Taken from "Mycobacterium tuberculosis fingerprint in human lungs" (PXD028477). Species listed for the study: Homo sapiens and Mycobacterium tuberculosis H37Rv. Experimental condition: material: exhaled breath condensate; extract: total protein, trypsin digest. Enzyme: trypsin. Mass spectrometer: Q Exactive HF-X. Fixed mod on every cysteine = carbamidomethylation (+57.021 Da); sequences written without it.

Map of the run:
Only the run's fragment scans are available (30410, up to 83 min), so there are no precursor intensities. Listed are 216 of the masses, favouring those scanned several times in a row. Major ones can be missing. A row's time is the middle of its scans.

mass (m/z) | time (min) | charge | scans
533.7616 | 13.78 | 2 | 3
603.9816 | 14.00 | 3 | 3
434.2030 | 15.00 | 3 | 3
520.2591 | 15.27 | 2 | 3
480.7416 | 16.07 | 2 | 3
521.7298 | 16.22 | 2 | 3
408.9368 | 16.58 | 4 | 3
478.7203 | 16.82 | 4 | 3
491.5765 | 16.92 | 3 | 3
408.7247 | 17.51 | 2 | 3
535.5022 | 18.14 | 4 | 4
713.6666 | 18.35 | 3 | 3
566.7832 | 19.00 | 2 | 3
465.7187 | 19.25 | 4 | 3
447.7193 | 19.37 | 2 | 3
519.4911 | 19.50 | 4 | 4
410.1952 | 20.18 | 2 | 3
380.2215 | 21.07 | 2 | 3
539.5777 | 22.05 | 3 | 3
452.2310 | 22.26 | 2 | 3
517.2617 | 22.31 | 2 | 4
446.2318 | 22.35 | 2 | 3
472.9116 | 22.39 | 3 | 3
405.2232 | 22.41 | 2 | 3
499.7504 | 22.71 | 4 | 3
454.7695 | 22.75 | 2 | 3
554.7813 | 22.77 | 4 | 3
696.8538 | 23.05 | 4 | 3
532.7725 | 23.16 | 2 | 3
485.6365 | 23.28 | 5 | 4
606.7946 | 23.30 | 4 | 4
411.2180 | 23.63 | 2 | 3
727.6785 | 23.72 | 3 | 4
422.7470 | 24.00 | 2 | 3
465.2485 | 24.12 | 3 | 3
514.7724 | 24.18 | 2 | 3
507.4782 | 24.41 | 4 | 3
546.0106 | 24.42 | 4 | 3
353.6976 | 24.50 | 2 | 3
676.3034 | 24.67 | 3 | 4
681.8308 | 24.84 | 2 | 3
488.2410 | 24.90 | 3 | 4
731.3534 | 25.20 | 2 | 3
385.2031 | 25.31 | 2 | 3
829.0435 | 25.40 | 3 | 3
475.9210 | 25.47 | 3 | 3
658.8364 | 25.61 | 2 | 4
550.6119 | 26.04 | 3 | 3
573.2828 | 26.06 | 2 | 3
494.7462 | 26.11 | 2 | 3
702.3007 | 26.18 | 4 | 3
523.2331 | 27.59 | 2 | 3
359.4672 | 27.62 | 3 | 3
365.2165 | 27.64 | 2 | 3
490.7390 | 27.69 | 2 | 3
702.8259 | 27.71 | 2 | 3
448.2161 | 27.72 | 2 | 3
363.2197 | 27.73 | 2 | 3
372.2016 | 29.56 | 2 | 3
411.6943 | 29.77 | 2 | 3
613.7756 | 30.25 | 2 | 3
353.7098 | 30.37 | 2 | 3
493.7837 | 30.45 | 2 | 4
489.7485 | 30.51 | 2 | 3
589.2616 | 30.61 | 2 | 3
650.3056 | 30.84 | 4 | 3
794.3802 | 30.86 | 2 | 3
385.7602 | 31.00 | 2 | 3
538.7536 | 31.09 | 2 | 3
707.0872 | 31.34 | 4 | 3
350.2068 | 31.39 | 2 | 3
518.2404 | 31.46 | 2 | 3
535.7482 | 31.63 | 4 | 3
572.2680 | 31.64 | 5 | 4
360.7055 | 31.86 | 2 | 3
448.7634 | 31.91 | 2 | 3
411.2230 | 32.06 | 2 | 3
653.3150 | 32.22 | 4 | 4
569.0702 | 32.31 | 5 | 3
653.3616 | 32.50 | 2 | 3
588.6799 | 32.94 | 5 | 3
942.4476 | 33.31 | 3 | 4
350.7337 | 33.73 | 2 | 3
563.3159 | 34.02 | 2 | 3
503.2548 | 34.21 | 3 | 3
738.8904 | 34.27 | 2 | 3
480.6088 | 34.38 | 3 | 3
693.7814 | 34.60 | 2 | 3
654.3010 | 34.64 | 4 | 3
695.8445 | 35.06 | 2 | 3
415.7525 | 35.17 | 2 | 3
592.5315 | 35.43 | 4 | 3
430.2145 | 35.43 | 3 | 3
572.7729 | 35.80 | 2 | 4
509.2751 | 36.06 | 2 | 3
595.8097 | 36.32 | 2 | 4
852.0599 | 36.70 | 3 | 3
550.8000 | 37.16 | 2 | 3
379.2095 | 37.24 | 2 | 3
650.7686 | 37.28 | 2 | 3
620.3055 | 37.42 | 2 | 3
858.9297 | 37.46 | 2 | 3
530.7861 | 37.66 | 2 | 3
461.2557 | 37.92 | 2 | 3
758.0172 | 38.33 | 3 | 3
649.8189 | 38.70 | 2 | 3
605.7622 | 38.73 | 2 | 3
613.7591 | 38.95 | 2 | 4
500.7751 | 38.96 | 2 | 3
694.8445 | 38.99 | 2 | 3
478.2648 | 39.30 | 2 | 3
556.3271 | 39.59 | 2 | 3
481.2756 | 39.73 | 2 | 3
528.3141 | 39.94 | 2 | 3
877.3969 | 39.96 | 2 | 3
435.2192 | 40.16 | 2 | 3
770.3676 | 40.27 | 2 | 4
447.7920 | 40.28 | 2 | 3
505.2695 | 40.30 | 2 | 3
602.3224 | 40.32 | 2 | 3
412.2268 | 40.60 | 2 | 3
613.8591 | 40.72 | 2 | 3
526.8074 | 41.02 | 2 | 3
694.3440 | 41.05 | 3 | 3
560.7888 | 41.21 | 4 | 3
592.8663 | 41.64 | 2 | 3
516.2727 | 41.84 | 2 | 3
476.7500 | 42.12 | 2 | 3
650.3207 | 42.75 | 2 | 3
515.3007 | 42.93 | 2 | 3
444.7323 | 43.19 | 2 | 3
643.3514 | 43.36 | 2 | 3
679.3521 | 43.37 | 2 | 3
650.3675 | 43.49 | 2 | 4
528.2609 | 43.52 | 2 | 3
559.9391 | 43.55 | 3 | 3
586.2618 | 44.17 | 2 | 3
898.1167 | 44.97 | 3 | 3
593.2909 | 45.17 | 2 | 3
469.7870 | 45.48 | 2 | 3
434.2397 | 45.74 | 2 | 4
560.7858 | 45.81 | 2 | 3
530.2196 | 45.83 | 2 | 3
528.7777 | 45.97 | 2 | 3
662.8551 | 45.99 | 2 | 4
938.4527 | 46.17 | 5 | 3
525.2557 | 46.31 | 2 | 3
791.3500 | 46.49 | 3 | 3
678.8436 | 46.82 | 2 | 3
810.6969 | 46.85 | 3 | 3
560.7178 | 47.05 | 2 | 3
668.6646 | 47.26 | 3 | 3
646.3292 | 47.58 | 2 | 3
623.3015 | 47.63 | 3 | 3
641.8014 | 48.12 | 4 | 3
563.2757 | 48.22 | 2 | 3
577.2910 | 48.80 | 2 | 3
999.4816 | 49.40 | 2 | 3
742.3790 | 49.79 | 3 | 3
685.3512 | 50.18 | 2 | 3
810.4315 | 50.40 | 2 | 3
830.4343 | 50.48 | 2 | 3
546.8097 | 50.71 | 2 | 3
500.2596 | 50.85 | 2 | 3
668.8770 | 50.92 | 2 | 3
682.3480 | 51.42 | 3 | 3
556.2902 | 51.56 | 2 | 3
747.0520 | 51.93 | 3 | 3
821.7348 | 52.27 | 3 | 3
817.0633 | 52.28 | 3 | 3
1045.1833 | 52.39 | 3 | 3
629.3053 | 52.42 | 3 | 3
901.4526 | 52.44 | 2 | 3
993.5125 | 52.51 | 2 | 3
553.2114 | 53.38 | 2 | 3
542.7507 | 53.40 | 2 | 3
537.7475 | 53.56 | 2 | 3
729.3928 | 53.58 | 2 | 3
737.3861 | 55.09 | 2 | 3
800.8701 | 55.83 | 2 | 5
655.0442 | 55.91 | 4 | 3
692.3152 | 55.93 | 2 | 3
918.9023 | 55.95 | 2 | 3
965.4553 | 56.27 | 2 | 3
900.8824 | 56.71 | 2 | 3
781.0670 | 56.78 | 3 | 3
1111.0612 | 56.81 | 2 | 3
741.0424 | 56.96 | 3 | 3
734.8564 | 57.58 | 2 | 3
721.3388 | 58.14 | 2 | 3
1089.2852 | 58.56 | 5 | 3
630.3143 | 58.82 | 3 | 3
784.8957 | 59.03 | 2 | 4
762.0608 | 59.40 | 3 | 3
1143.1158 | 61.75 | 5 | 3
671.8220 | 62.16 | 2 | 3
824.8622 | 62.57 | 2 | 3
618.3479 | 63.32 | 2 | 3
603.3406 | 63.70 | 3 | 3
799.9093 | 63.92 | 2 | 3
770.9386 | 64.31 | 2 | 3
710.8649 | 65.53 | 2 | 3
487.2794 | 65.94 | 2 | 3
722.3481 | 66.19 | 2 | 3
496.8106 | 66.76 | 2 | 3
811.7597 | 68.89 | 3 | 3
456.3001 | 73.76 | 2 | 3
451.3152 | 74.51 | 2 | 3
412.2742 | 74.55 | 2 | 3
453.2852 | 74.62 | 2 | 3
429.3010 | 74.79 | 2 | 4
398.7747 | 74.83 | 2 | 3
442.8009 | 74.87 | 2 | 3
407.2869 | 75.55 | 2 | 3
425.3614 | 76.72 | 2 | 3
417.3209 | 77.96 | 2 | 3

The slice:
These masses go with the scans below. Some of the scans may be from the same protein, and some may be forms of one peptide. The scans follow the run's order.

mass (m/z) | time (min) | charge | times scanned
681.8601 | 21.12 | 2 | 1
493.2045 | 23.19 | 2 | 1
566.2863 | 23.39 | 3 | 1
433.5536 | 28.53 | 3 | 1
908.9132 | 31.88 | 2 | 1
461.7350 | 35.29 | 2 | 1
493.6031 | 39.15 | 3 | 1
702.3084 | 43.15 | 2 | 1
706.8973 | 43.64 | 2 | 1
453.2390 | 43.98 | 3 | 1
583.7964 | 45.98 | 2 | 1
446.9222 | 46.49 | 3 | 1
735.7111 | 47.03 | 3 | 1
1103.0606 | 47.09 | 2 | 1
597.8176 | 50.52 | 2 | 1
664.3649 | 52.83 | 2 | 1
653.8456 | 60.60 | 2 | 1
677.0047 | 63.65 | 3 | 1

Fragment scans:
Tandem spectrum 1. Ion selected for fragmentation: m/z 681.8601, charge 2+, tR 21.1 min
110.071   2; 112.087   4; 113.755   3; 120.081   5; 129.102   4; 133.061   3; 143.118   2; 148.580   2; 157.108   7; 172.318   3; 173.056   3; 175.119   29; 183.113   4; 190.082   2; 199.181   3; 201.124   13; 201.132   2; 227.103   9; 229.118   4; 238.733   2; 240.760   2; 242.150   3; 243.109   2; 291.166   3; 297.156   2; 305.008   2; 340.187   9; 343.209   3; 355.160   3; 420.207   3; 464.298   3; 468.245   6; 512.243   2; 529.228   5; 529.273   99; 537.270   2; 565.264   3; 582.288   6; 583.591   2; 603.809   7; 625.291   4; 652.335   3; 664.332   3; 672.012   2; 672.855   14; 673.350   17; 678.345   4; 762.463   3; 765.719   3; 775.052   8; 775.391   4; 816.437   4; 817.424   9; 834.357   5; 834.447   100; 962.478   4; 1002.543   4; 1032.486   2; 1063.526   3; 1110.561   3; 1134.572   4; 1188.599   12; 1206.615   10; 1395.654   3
Proposed peptide: RPPLPTGDPAADR (0.90)
Assigned peaks: 112.087 = imm. R-NH3, 157.108 = y1-H2O, 173.056 = int. GD, 175.119 = y1, 355.160 = int. DPAA, 464.298 = b4, 512.243 = y5-NH3, 529.273 = y5, 603.809 = y12(2+), 672.855 = precursor-H2O(2+), 673.350 = precursor-NH3(2+), 816.437 = b8-H2O, 817.424 = b8-NH3, 834.447 = b8, 1002.543 = b10, 1188.599 = b12, 1206.615 = y12

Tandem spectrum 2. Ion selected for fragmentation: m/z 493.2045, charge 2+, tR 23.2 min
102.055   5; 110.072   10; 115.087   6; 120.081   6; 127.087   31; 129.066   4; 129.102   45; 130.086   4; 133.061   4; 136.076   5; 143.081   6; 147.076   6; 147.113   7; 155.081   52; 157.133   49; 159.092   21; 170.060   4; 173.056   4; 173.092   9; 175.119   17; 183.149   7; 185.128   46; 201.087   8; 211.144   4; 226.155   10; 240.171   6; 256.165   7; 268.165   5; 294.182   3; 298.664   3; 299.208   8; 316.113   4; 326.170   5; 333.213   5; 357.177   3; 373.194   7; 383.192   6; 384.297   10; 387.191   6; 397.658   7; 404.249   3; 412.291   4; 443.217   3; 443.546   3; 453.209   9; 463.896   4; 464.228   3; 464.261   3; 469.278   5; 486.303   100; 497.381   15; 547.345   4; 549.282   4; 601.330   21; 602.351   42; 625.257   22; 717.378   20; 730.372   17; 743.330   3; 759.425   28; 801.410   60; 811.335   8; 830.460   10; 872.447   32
Proposed peptide: SSWGDYDR (0.90)
Assigned peaks: 136.076 = imm. Y, 147.076 = a2, 159.092 = imm. W, 175.119 = y1, 397.658 = y6-NH3(2+), 453.209 = y3, 625.257 = y5, 811.335 = y6
Likely interfering peptide: GPIDPTASVK (2+), giving 147.113 = y1, 155.081 = b2, 268.165 = b3, 333.213 = y3, 383.192 = b4, 404.249 = y4, 602.351 = y6, 717.378 = y7, 830.460 = y8

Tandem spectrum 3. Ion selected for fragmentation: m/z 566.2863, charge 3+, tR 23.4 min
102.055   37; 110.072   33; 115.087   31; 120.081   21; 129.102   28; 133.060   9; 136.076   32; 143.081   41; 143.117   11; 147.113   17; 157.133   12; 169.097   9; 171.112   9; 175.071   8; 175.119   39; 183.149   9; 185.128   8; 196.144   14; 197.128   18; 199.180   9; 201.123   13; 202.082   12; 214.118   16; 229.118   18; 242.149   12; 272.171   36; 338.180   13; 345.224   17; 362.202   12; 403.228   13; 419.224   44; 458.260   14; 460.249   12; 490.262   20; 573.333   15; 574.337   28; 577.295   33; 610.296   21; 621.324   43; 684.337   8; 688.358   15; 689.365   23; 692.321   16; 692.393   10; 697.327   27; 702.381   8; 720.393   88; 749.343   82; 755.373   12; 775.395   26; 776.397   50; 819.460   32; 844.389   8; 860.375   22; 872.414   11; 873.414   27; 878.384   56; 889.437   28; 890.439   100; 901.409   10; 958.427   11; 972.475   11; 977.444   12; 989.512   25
Proposed peptide: KSELYVVEGDSAGGSAK (0.99)
Assigned peaks: 102.055 = imm. E, 129.102 = y1-H2O, 136.076 = imm. Y, 147.113 = y1, 201.123 = y2-NH3, 202.082 = int. GGS, 362.202 = y4, 419.224 = y5, 458.260 = b4, 490.262 = y6, 577.295 = y7, 621.324 = b5, 692.321 = y8, 692.393 = a6, 702.381 = b6-H2O, 720.393 = b6, 749.343 = y9, 819.460 = b7, 860.375 = y10-H2O, 878.384 = y10, 977.444 = y11
Likely interfering peptide: AAVNSDIDAVR (2+), giving 143.081 = b2, 175.119 = y1, 242.149 = b3, 345.224 = y3, 460.249 = y4, 573.333 = y5, 688.358 = y6, 775.395 = y7, 889.437 = y8

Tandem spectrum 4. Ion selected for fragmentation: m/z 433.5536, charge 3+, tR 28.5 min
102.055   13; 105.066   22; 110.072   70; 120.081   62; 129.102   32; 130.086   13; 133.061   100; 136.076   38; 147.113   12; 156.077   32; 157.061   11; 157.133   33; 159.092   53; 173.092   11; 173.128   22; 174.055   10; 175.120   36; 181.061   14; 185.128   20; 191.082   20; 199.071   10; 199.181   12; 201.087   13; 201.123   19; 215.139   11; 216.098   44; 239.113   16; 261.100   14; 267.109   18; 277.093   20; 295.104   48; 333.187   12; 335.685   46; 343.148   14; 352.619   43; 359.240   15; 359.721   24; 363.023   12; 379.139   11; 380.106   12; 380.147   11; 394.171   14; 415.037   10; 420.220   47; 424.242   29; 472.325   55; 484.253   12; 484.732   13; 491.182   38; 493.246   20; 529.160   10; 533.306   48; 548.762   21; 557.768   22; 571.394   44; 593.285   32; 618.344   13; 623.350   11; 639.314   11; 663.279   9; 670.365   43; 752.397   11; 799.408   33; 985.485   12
Proposed peptide: IAEWEHLSASR (0.99)
Assigned peaks: 102.055 = imm. E, 110.072 = imm. H, 157.133 = a2, 159.092 = imm. W, 175.120 = y1, 185.128 = b2, 333.187 = y3, 335.685 = y6(2+), 420.220 = y4, 484.732 = y8-NH3(2+), 493.246 = y8(2+), 533.306 = y5, 548.762 = y9-H2O(2+), 557.768 = y9(2+), 593.285 = y10(2+), 670.365 = y6, 799.408 = y7, 985.485 = y8

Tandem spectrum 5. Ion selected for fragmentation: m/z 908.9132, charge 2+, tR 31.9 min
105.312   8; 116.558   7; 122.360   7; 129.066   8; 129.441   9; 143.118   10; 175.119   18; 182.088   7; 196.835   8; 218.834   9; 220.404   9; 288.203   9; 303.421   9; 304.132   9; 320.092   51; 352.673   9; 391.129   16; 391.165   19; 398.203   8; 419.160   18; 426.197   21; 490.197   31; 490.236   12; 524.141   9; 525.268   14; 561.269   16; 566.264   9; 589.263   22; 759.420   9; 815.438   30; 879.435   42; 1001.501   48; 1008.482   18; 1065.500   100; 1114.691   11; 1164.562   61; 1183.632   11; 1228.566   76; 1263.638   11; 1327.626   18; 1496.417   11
Proposed peptide: VADGM(+15.99)VYGEGSSGM(+15.99)GVLR (0.90)
Assigned peaks: 143.118 = a2, 175.119 = y1, 288.203 = y2, 304.132 = int. GM(+15.99)V, 320.092 = int. DGM(+15.99), 391.129 = int. ADGM(+15.99), 419.160 = int. DGM(+15.99)V, 426.197 = b5-CH4SO, 490.197 = b5, 525.268 = b6-CH4SO, 561.269 = a6, 589.263 = b6, 815.438 = y9-CH4SO, 879.435 = y9, 1001.501 = y11-CH4SO, 1008.482 = y10, 1065.500 = y11, 1164.562 = y12-CH4SO, 1228.566 = y12, 1263.638 = y13-CH4SO, 1327.626 = y13

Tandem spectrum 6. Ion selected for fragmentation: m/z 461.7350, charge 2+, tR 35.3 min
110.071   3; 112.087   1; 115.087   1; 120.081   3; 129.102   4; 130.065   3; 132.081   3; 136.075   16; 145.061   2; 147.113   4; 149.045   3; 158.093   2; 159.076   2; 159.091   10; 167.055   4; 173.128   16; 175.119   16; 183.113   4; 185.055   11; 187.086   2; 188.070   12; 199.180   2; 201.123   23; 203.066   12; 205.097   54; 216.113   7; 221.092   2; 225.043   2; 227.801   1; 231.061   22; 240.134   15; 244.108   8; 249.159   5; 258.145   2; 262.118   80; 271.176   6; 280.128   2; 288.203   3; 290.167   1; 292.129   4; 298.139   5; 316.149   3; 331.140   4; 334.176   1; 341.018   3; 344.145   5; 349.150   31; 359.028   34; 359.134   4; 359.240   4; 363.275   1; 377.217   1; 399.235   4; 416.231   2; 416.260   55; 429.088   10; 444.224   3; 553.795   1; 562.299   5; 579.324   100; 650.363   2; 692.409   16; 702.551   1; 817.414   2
Proposed peptide: DDIYGALR (0.99)
Assigned peaks: 112.087 = imm. R-NH3, 136.075 = imm. Y, 158.093 = y1-NH3, 175.119 = y1, 203.066 = a2, 221.092 = int. YG, 231.061 = b2, 271.176 = y2-NH3, 288.203 = y2, 290.167 = y5(2+), 292.129 = int. YGA, 316.149 = a3, 334.176 = int. IYG, 344.145 = b3, 359.240 = y3, 399.235 = y4-NH3, 416.260 = y4, 562.299 = y5-NH3, 579.324 = y5, 692.409 = y6

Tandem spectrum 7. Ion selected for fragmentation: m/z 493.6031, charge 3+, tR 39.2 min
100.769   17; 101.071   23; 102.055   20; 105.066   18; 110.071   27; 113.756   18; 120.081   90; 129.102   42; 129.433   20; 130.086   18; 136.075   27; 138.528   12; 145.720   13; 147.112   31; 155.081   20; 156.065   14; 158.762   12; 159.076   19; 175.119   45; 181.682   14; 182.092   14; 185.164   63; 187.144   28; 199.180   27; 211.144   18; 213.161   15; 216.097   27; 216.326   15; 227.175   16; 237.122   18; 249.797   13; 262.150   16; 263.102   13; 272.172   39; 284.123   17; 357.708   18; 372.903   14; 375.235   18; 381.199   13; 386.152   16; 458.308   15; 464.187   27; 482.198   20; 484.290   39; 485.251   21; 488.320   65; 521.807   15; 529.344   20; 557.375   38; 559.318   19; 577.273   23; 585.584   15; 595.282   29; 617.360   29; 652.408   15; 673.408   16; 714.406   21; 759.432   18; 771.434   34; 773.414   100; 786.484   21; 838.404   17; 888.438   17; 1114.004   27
Proposed peptide: ESHQLLGPELISR (0.99)
Assigned peaks: 101.071 = imm. Q, 102.055 = a1, 110.071 = imm. H, 175.119 = y1, 262.150 = y2, 284.123 = int. GPE, 357.708 = y6(2+), 375.235 = y3, 464.187 = b4-H2O, 482.198 = b4, 488.320 = y4, 577.273 = b5-H2O, 595.282 = b5, 617.360 = y5, 714.406 = y6, 771.434 = y7

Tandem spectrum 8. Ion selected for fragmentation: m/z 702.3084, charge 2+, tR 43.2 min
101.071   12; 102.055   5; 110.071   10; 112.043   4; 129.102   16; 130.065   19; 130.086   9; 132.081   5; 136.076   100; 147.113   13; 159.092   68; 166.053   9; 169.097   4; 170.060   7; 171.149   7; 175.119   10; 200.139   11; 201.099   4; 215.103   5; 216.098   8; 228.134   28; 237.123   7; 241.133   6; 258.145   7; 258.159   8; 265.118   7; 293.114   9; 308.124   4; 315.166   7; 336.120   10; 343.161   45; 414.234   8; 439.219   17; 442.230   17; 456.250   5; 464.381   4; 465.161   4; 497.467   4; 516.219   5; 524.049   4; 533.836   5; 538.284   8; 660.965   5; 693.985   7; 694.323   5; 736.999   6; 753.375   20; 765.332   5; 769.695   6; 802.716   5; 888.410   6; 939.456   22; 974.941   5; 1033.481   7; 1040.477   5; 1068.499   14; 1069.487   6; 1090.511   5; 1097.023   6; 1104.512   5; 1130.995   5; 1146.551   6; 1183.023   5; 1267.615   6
Proposed peptide: DGYEWSQVYEK (0.99)
Assigned peaks: 101.071 = imm. Q, 102.055 = imm. E, 129.102 = y1-H2O, 130.086 = y1-NH3, 136.076 = imm. Y, 147.113 = y1, 159.092 = imm. W, 200.139 = int. QV-CO, 216.098 = int. SQ, 228.134 = int. QV, 258.145 = y2-H2O, 265.118 = int. YE-CO, 293.114 = int. YE, 308.124 = a3, 315.166 = int. SQV, 336.120 = b3, 439.219 = y3, 465.161 = b4, 538.284 = y4, 753.375 = y6, 939.456 = y7, 1068.499 = y8

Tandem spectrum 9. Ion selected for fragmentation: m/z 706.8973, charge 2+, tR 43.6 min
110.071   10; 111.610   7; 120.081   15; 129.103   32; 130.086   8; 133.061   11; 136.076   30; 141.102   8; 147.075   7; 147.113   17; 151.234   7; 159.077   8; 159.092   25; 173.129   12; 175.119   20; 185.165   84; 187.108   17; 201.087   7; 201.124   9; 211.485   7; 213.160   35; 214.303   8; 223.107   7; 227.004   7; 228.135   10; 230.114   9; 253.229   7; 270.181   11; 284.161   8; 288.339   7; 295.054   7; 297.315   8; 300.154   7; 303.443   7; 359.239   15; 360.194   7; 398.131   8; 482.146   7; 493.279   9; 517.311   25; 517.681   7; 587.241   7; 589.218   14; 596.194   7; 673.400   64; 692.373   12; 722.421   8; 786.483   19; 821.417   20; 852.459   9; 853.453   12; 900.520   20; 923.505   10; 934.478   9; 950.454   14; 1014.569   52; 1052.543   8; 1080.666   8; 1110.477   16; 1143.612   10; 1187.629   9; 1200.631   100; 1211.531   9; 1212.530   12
Proposed peptide: VIGEGGNLGVTALGR (0.99)
Assigned peaks: 173.129 = int. VT-CO, 175.119 = y1, 185.165 = a2, 201.124 = int. VT, 213.160 = b2, 228.135 = int. NL, 270.181 = b3, 300.154 = int. IGE, 517.311 = y5, 673.400 = y7, 786.483 = y8, 900.520 = y9, 1014.569 = y11, 1143.612 = y12, 1200.631 = y13

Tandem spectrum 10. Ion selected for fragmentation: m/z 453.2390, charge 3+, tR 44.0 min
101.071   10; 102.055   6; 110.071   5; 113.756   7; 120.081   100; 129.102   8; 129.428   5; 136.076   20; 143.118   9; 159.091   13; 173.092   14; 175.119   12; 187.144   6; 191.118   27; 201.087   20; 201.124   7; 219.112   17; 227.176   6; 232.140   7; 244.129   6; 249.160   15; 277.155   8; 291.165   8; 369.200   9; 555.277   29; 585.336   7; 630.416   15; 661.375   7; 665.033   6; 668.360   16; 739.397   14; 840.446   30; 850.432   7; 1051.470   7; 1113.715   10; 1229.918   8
Proposed peptide: FAEAVTAIWHGR (0.99)
Assigned peaks: 102.055 = imm. E, 110.071 = imm. H, 120.081 = imm. F, 159.091 = imm. W, 173.092 = int. TA, 175.119 = y1, 191.118 = a2, 201.087 = int. AE, 201.124 = int. VT, 219.112 = b2, 232.140 = y2, 369.200 = y3, 555.277 = y4, 668.360 = y5, 739.397 = y6, 840.446 = y7

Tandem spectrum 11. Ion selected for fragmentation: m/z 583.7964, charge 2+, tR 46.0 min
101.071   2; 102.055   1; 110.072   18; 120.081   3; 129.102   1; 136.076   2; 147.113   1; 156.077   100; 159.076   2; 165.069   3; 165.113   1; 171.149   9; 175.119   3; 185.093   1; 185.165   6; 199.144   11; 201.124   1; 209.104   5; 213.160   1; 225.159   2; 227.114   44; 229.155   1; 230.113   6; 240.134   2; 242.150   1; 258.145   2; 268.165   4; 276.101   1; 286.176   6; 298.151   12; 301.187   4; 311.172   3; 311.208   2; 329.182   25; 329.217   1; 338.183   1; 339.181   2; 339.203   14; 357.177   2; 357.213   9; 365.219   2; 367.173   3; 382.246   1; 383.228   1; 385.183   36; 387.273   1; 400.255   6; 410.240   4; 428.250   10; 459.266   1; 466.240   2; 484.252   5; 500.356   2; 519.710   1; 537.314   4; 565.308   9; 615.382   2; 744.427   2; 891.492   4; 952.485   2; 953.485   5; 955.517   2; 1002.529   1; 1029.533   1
Proposed peptide: M(+15.99)QFEDILVR (0.90)
Assigned peaks: 101.071 = imm. Q, 102.055 = imm. E, 120.081 = imm. F, 175.119 = y1, 276.101 = b2, 387.273 = y3, 500.356 = y4, 615.382 = y5, 744.427 = y6, 891.492 = y7, 1002.529 = y8-NH3

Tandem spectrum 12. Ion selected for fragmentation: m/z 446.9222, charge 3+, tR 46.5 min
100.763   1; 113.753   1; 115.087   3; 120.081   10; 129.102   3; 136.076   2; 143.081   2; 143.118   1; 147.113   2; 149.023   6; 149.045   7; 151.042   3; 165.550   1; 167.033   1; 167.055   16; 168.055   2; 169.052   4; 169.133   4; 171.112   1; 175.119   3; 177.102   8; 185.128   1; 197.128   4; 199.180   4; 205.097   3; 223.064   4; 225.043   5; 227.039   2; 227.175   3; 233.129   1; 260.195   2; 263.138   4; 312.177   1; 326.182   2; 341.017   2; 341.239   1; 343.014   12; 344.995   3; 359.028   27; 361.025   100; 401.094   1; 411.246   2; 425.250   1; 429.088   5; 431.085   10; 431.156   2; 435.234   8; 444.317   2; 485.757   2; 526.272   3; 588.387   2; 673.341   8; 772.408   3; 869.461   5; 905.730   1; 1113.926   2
Proposed peptide: AAILTPVFDVHR (0.99)
Assigned peaks: 115.087 = a2, 120.081 = imm. F, 143.081 = b2, 175.119 = y1, 312.177 = y2, 411.246 = y3, 435.234 = y7(2+), 485.757 = y8(2+), 526.272 = y4, 673.341 = y5, 772.408 = y6, 869.461 = y7

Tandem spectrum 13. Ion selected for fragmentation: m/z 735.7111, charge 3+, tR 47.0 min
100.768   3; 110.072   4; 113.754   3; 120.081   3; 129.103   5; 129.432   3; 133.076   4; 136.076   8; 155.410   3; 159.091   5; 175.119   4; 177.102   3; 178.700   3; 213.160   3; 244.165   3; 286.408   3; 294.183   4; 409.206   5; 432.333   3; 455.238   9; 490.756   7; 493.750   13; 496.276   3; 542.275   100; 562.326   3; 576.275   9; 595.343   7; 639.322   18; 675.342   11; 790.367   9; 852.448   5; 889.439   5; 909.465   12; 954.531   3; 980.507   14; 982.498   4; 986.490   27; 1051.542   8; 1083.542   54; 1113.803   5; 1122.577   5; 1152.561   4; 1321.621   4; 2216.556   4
Proposed peptide: LPEVGVAGEGAAAPPVDVSEANR (0.98)
Assigned peaks: 175.119 = y1, 294.183 = int. PPV, 409.206 = int. PPVD, 493.750 = y9(2+), 496.276 = b5, 542.275 = y10(2+), 576.275 = y5, 595.343 = b6, 675.342 = y6, 790.367 = y7, 852.448 = b9, 889.439 = y8, 909.465 = b10, 980.507 = b11, 986.490 = y9, 1051.542 = b12, 1083.542 = y10, 1122.577 = b13

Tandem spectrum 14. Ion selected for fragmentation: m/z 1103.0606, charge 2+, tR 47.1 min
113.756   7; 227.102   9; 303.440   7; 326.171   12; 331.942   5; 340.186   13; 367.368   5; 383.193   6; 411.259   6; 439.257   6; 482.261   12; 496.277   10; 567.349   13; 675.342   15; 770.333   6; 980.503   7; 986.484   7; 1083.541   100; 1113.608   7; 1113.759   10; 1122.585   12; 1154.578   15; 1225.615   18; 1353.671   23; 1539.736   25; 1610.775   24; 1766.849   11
Same neutral mass as scan 13, in a different charge state and at about the same time. Recurring here: scan 13's b5, b11, b13, y6, y9 and y10.
Proposed peptide: LPEVGVAGEGAAAPPVDVSEANR (0.99)
Assigned peaks: 227.102 = int. PE, 326.171 = int. PEV, 340.186 = b3, 383.193 = int. PEVG, 411.259 = a4, 439.257 = b4, 482.261 = int. PEVGV, 496.277 = b5, 675.342 = y6, 980.503 = b11, 986.484 = y9, 1083.541 = y10, 1122.585 = b13, 1154.578 = y11, 1225.615 = y12, 1353.671 = y14, 1539.736 = y16, 1610.775 = y17, 1766.849 = y19

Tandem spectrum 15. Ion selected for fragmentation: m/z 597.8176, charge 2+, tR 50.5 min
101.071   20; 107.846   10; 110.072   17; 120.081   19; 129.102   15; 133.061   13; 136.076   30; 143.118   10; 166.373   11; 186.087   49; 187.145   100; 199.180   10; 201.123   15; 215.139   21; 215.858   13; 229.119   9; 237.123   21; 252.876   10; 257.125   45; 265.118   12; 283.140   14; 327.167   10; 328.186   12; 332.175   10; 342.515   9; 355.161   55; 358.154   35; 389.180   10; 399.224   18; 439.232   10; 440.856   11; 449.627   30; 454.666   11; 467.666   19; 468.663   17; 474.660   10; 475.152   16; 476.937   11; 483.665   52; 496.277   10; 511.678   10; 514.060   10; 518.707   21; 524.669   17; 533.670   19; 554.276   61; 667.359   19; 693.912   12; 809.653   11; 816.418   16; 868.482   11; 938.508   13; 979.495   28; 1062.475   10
Proposed peptide: ANAASLLPVHAM (0.75); none of these (0.25)
Assigned peaks: 110.072 = imm. H, 186.087 = b2, 257.125 = b3, 358.154 = y3, 496.277 = y10-H2O(2+), 554.276 = y5, 667.359 = y6, 938.508 = y9

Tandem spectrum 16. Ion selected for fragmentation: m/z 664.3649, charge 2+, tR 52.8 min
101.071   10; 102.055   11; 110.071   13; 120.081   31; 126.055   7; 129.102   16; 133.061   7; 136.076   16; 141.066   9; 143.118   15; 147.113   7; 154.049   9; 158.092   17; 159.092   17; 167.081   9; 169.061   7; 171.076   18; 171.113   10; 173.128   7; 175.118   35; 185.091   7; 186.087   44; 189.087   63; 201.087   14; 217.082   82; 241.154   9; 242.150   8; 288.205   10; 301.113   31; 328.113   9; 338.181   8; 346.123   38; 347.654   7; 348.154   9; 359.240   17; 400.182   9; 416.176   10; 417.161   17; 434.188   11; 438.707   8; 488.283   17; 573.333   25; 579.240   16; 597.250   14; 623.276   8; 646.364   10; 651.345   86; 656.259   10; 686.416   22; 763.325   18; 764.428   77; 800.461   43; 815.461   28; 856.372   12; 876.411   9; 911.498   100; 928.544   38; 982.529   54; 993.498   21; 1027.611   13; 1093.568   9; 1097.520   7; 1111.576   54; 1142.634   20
Proposed peptide: NADVLEIPTISR (0.99)
Assigned peaks: 102.055 = imm. E, 158.092 = a2, 169.061 = b2-NH3, 175.118 = y1, 186.087 = b2, 301.113 = b3, 400.182 = b4, 573.333 = y5, 686.416 = y6, 815.461 = y7, 928.544 = y8, 1027.611 = y9, 1142.634 = y10

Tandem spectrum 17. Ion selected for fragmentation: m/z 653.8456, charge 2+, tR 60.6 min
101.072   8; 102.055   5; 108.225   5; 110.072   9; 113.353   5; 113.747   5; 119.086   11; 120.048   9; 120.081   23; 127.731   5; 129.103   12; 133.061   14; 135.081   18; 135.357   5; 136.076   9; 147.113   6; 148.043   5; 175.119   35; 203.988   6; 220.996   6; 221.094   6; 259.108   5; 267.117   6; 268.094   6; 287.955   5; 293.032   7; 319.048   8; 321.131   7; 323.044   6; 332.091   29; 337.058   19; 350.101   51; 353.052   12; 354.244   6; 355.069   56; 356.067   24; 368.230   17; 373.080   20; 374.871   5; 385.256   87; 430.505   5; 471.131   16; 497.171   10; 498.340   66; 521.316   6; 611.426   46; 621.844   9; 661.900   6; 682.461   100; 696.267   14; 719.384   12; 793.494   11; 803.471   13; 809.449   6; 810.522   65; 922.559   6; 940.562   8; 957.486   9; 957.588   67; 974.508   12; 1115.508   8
Proposed peptide: DSM(+15.99)FQAILPLR (0.99)
Assigned peaks: 101.072 = imm. Q, 120.081 = imm. F, 175.119 = y1, 332.091 = b3-H2O, 350.101 = b3, 368.230 = y3-NH3, 385.256 = y3, 497.171 = b4, 498.340 = y4, 611.426 = y5, 621.844 = precursor-CH4SO(2+), 682.461 = y6, 696.267 = b6, 793.494 = y7-NH3, 810.522 = y7, 940.562 = y8-NH3, 957.588 = y8

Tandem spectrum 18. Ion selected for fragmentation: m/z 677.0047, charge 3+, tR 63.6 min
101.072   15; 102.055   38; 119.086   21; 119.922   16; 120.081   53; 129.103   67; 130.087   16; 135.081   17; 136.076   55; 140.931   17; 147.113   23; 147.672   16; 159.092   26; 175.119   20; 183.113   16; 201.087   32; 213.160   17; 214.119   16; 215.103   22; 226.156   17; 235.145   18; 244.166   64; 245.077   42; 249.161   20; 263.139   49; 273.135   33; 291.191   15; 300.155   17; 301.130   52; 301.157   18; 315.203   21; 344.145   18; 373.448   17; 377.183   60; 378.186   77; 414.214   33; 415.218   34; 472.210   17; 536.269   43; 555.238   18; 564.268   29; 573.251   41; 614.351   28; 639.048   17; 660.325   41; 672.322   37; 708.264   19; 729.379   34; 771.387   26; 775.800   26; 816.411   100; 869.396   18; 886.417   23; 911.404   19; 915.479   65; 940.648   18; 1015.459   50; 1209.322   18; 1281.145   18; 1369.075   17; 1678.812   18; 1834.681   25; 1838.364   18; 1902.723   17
Proposed peptide: VTQDEVVDEVVSDVAEAPK (0.99)
Assigned peaks: 101.072 = imm. Q, 102.055 = imm. E, 129.103 = y1-H2O, 130.087 = y1-NH3, 147.113 = y1, 183.113 = b2-H2O, 226.156 = y2-H2O, 244.166 = y2, 300.155 = int. VAE, 315.203 = y3, 344.145 = int. DEV, 415.218 = int. EVVS, 555.238 = b5-H2O, 573.251 = b5, 614.351 = y6, 672.322 = b6, 729.379 = y7, 771.387 = b7, 816.411 = y8, 869.396 = b8-NH3, 886.417 = b8, 915.479 = y9, 1015.459 = b9

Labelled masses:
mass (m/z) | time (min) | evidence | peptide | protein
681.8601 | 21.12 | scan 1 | RPPLPTGDPAADR | gdh
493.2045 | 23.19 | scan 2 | SSWGDYDR | a variant or close relative of gdh
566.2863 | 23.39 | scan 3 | KSELYVVEGDSAGGSAK | gyrB
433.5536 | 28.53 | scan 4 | IAEWEHLSASR | gdh
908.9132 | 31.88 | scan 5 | VADGM(+15.99)VYGEGSSGM(+15.99)GVLR | gdh
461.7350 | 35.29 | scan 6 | DDIYGALR | gdh
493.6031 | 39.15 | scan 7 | ESHQLLGPELISR | Rv0221
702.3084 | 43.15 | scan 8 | DGYEWSQVYEK | gyrB
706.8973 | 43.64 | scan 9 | VIGEGGNLGVTALGR | gdh
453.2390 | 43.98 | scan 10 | FAEAVTAIWHGR | gdh
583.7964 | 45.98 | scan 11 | M(+15.99)QFEDILVR | gdh
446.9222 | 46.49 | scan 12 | AAILTPVFDVHR | gdh
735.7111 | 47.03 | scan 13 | LPEVGVAGEGAAAPPVDVSEANR | gdh
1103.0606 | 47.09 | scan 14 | LPEVGVAGEGAAAPPVDVSEANR | gdh
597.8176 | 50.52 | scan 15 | ANAASLLPVHAM (uncertain) | gdh, if the peptide is right
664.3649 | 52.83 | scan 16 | NADVLEIPTISR | gdh
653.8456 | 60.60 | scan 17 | DSM(+15.99)FQAILPLR | gyrB
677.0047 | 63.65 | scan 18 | VTQDEVVDEVVSDVAEAPK | gyrB

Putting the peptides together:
- Scans 1, 2, 4, 5, 6, 9, 10, 11, 12, 13, 14 and 16: 11 peptides of NAD-specific glutamate dehydrogenase (gdh, O53203) or of its close relatives. Scan 15 may belong here too.
- Scans 3, 8, 17 and 18: 4 peptides of DNA gyrase subunit B (gyrB, P9WG45). These scans cover residues 142-152, 213-231, 452-468 and 472-482 of its 675 residues.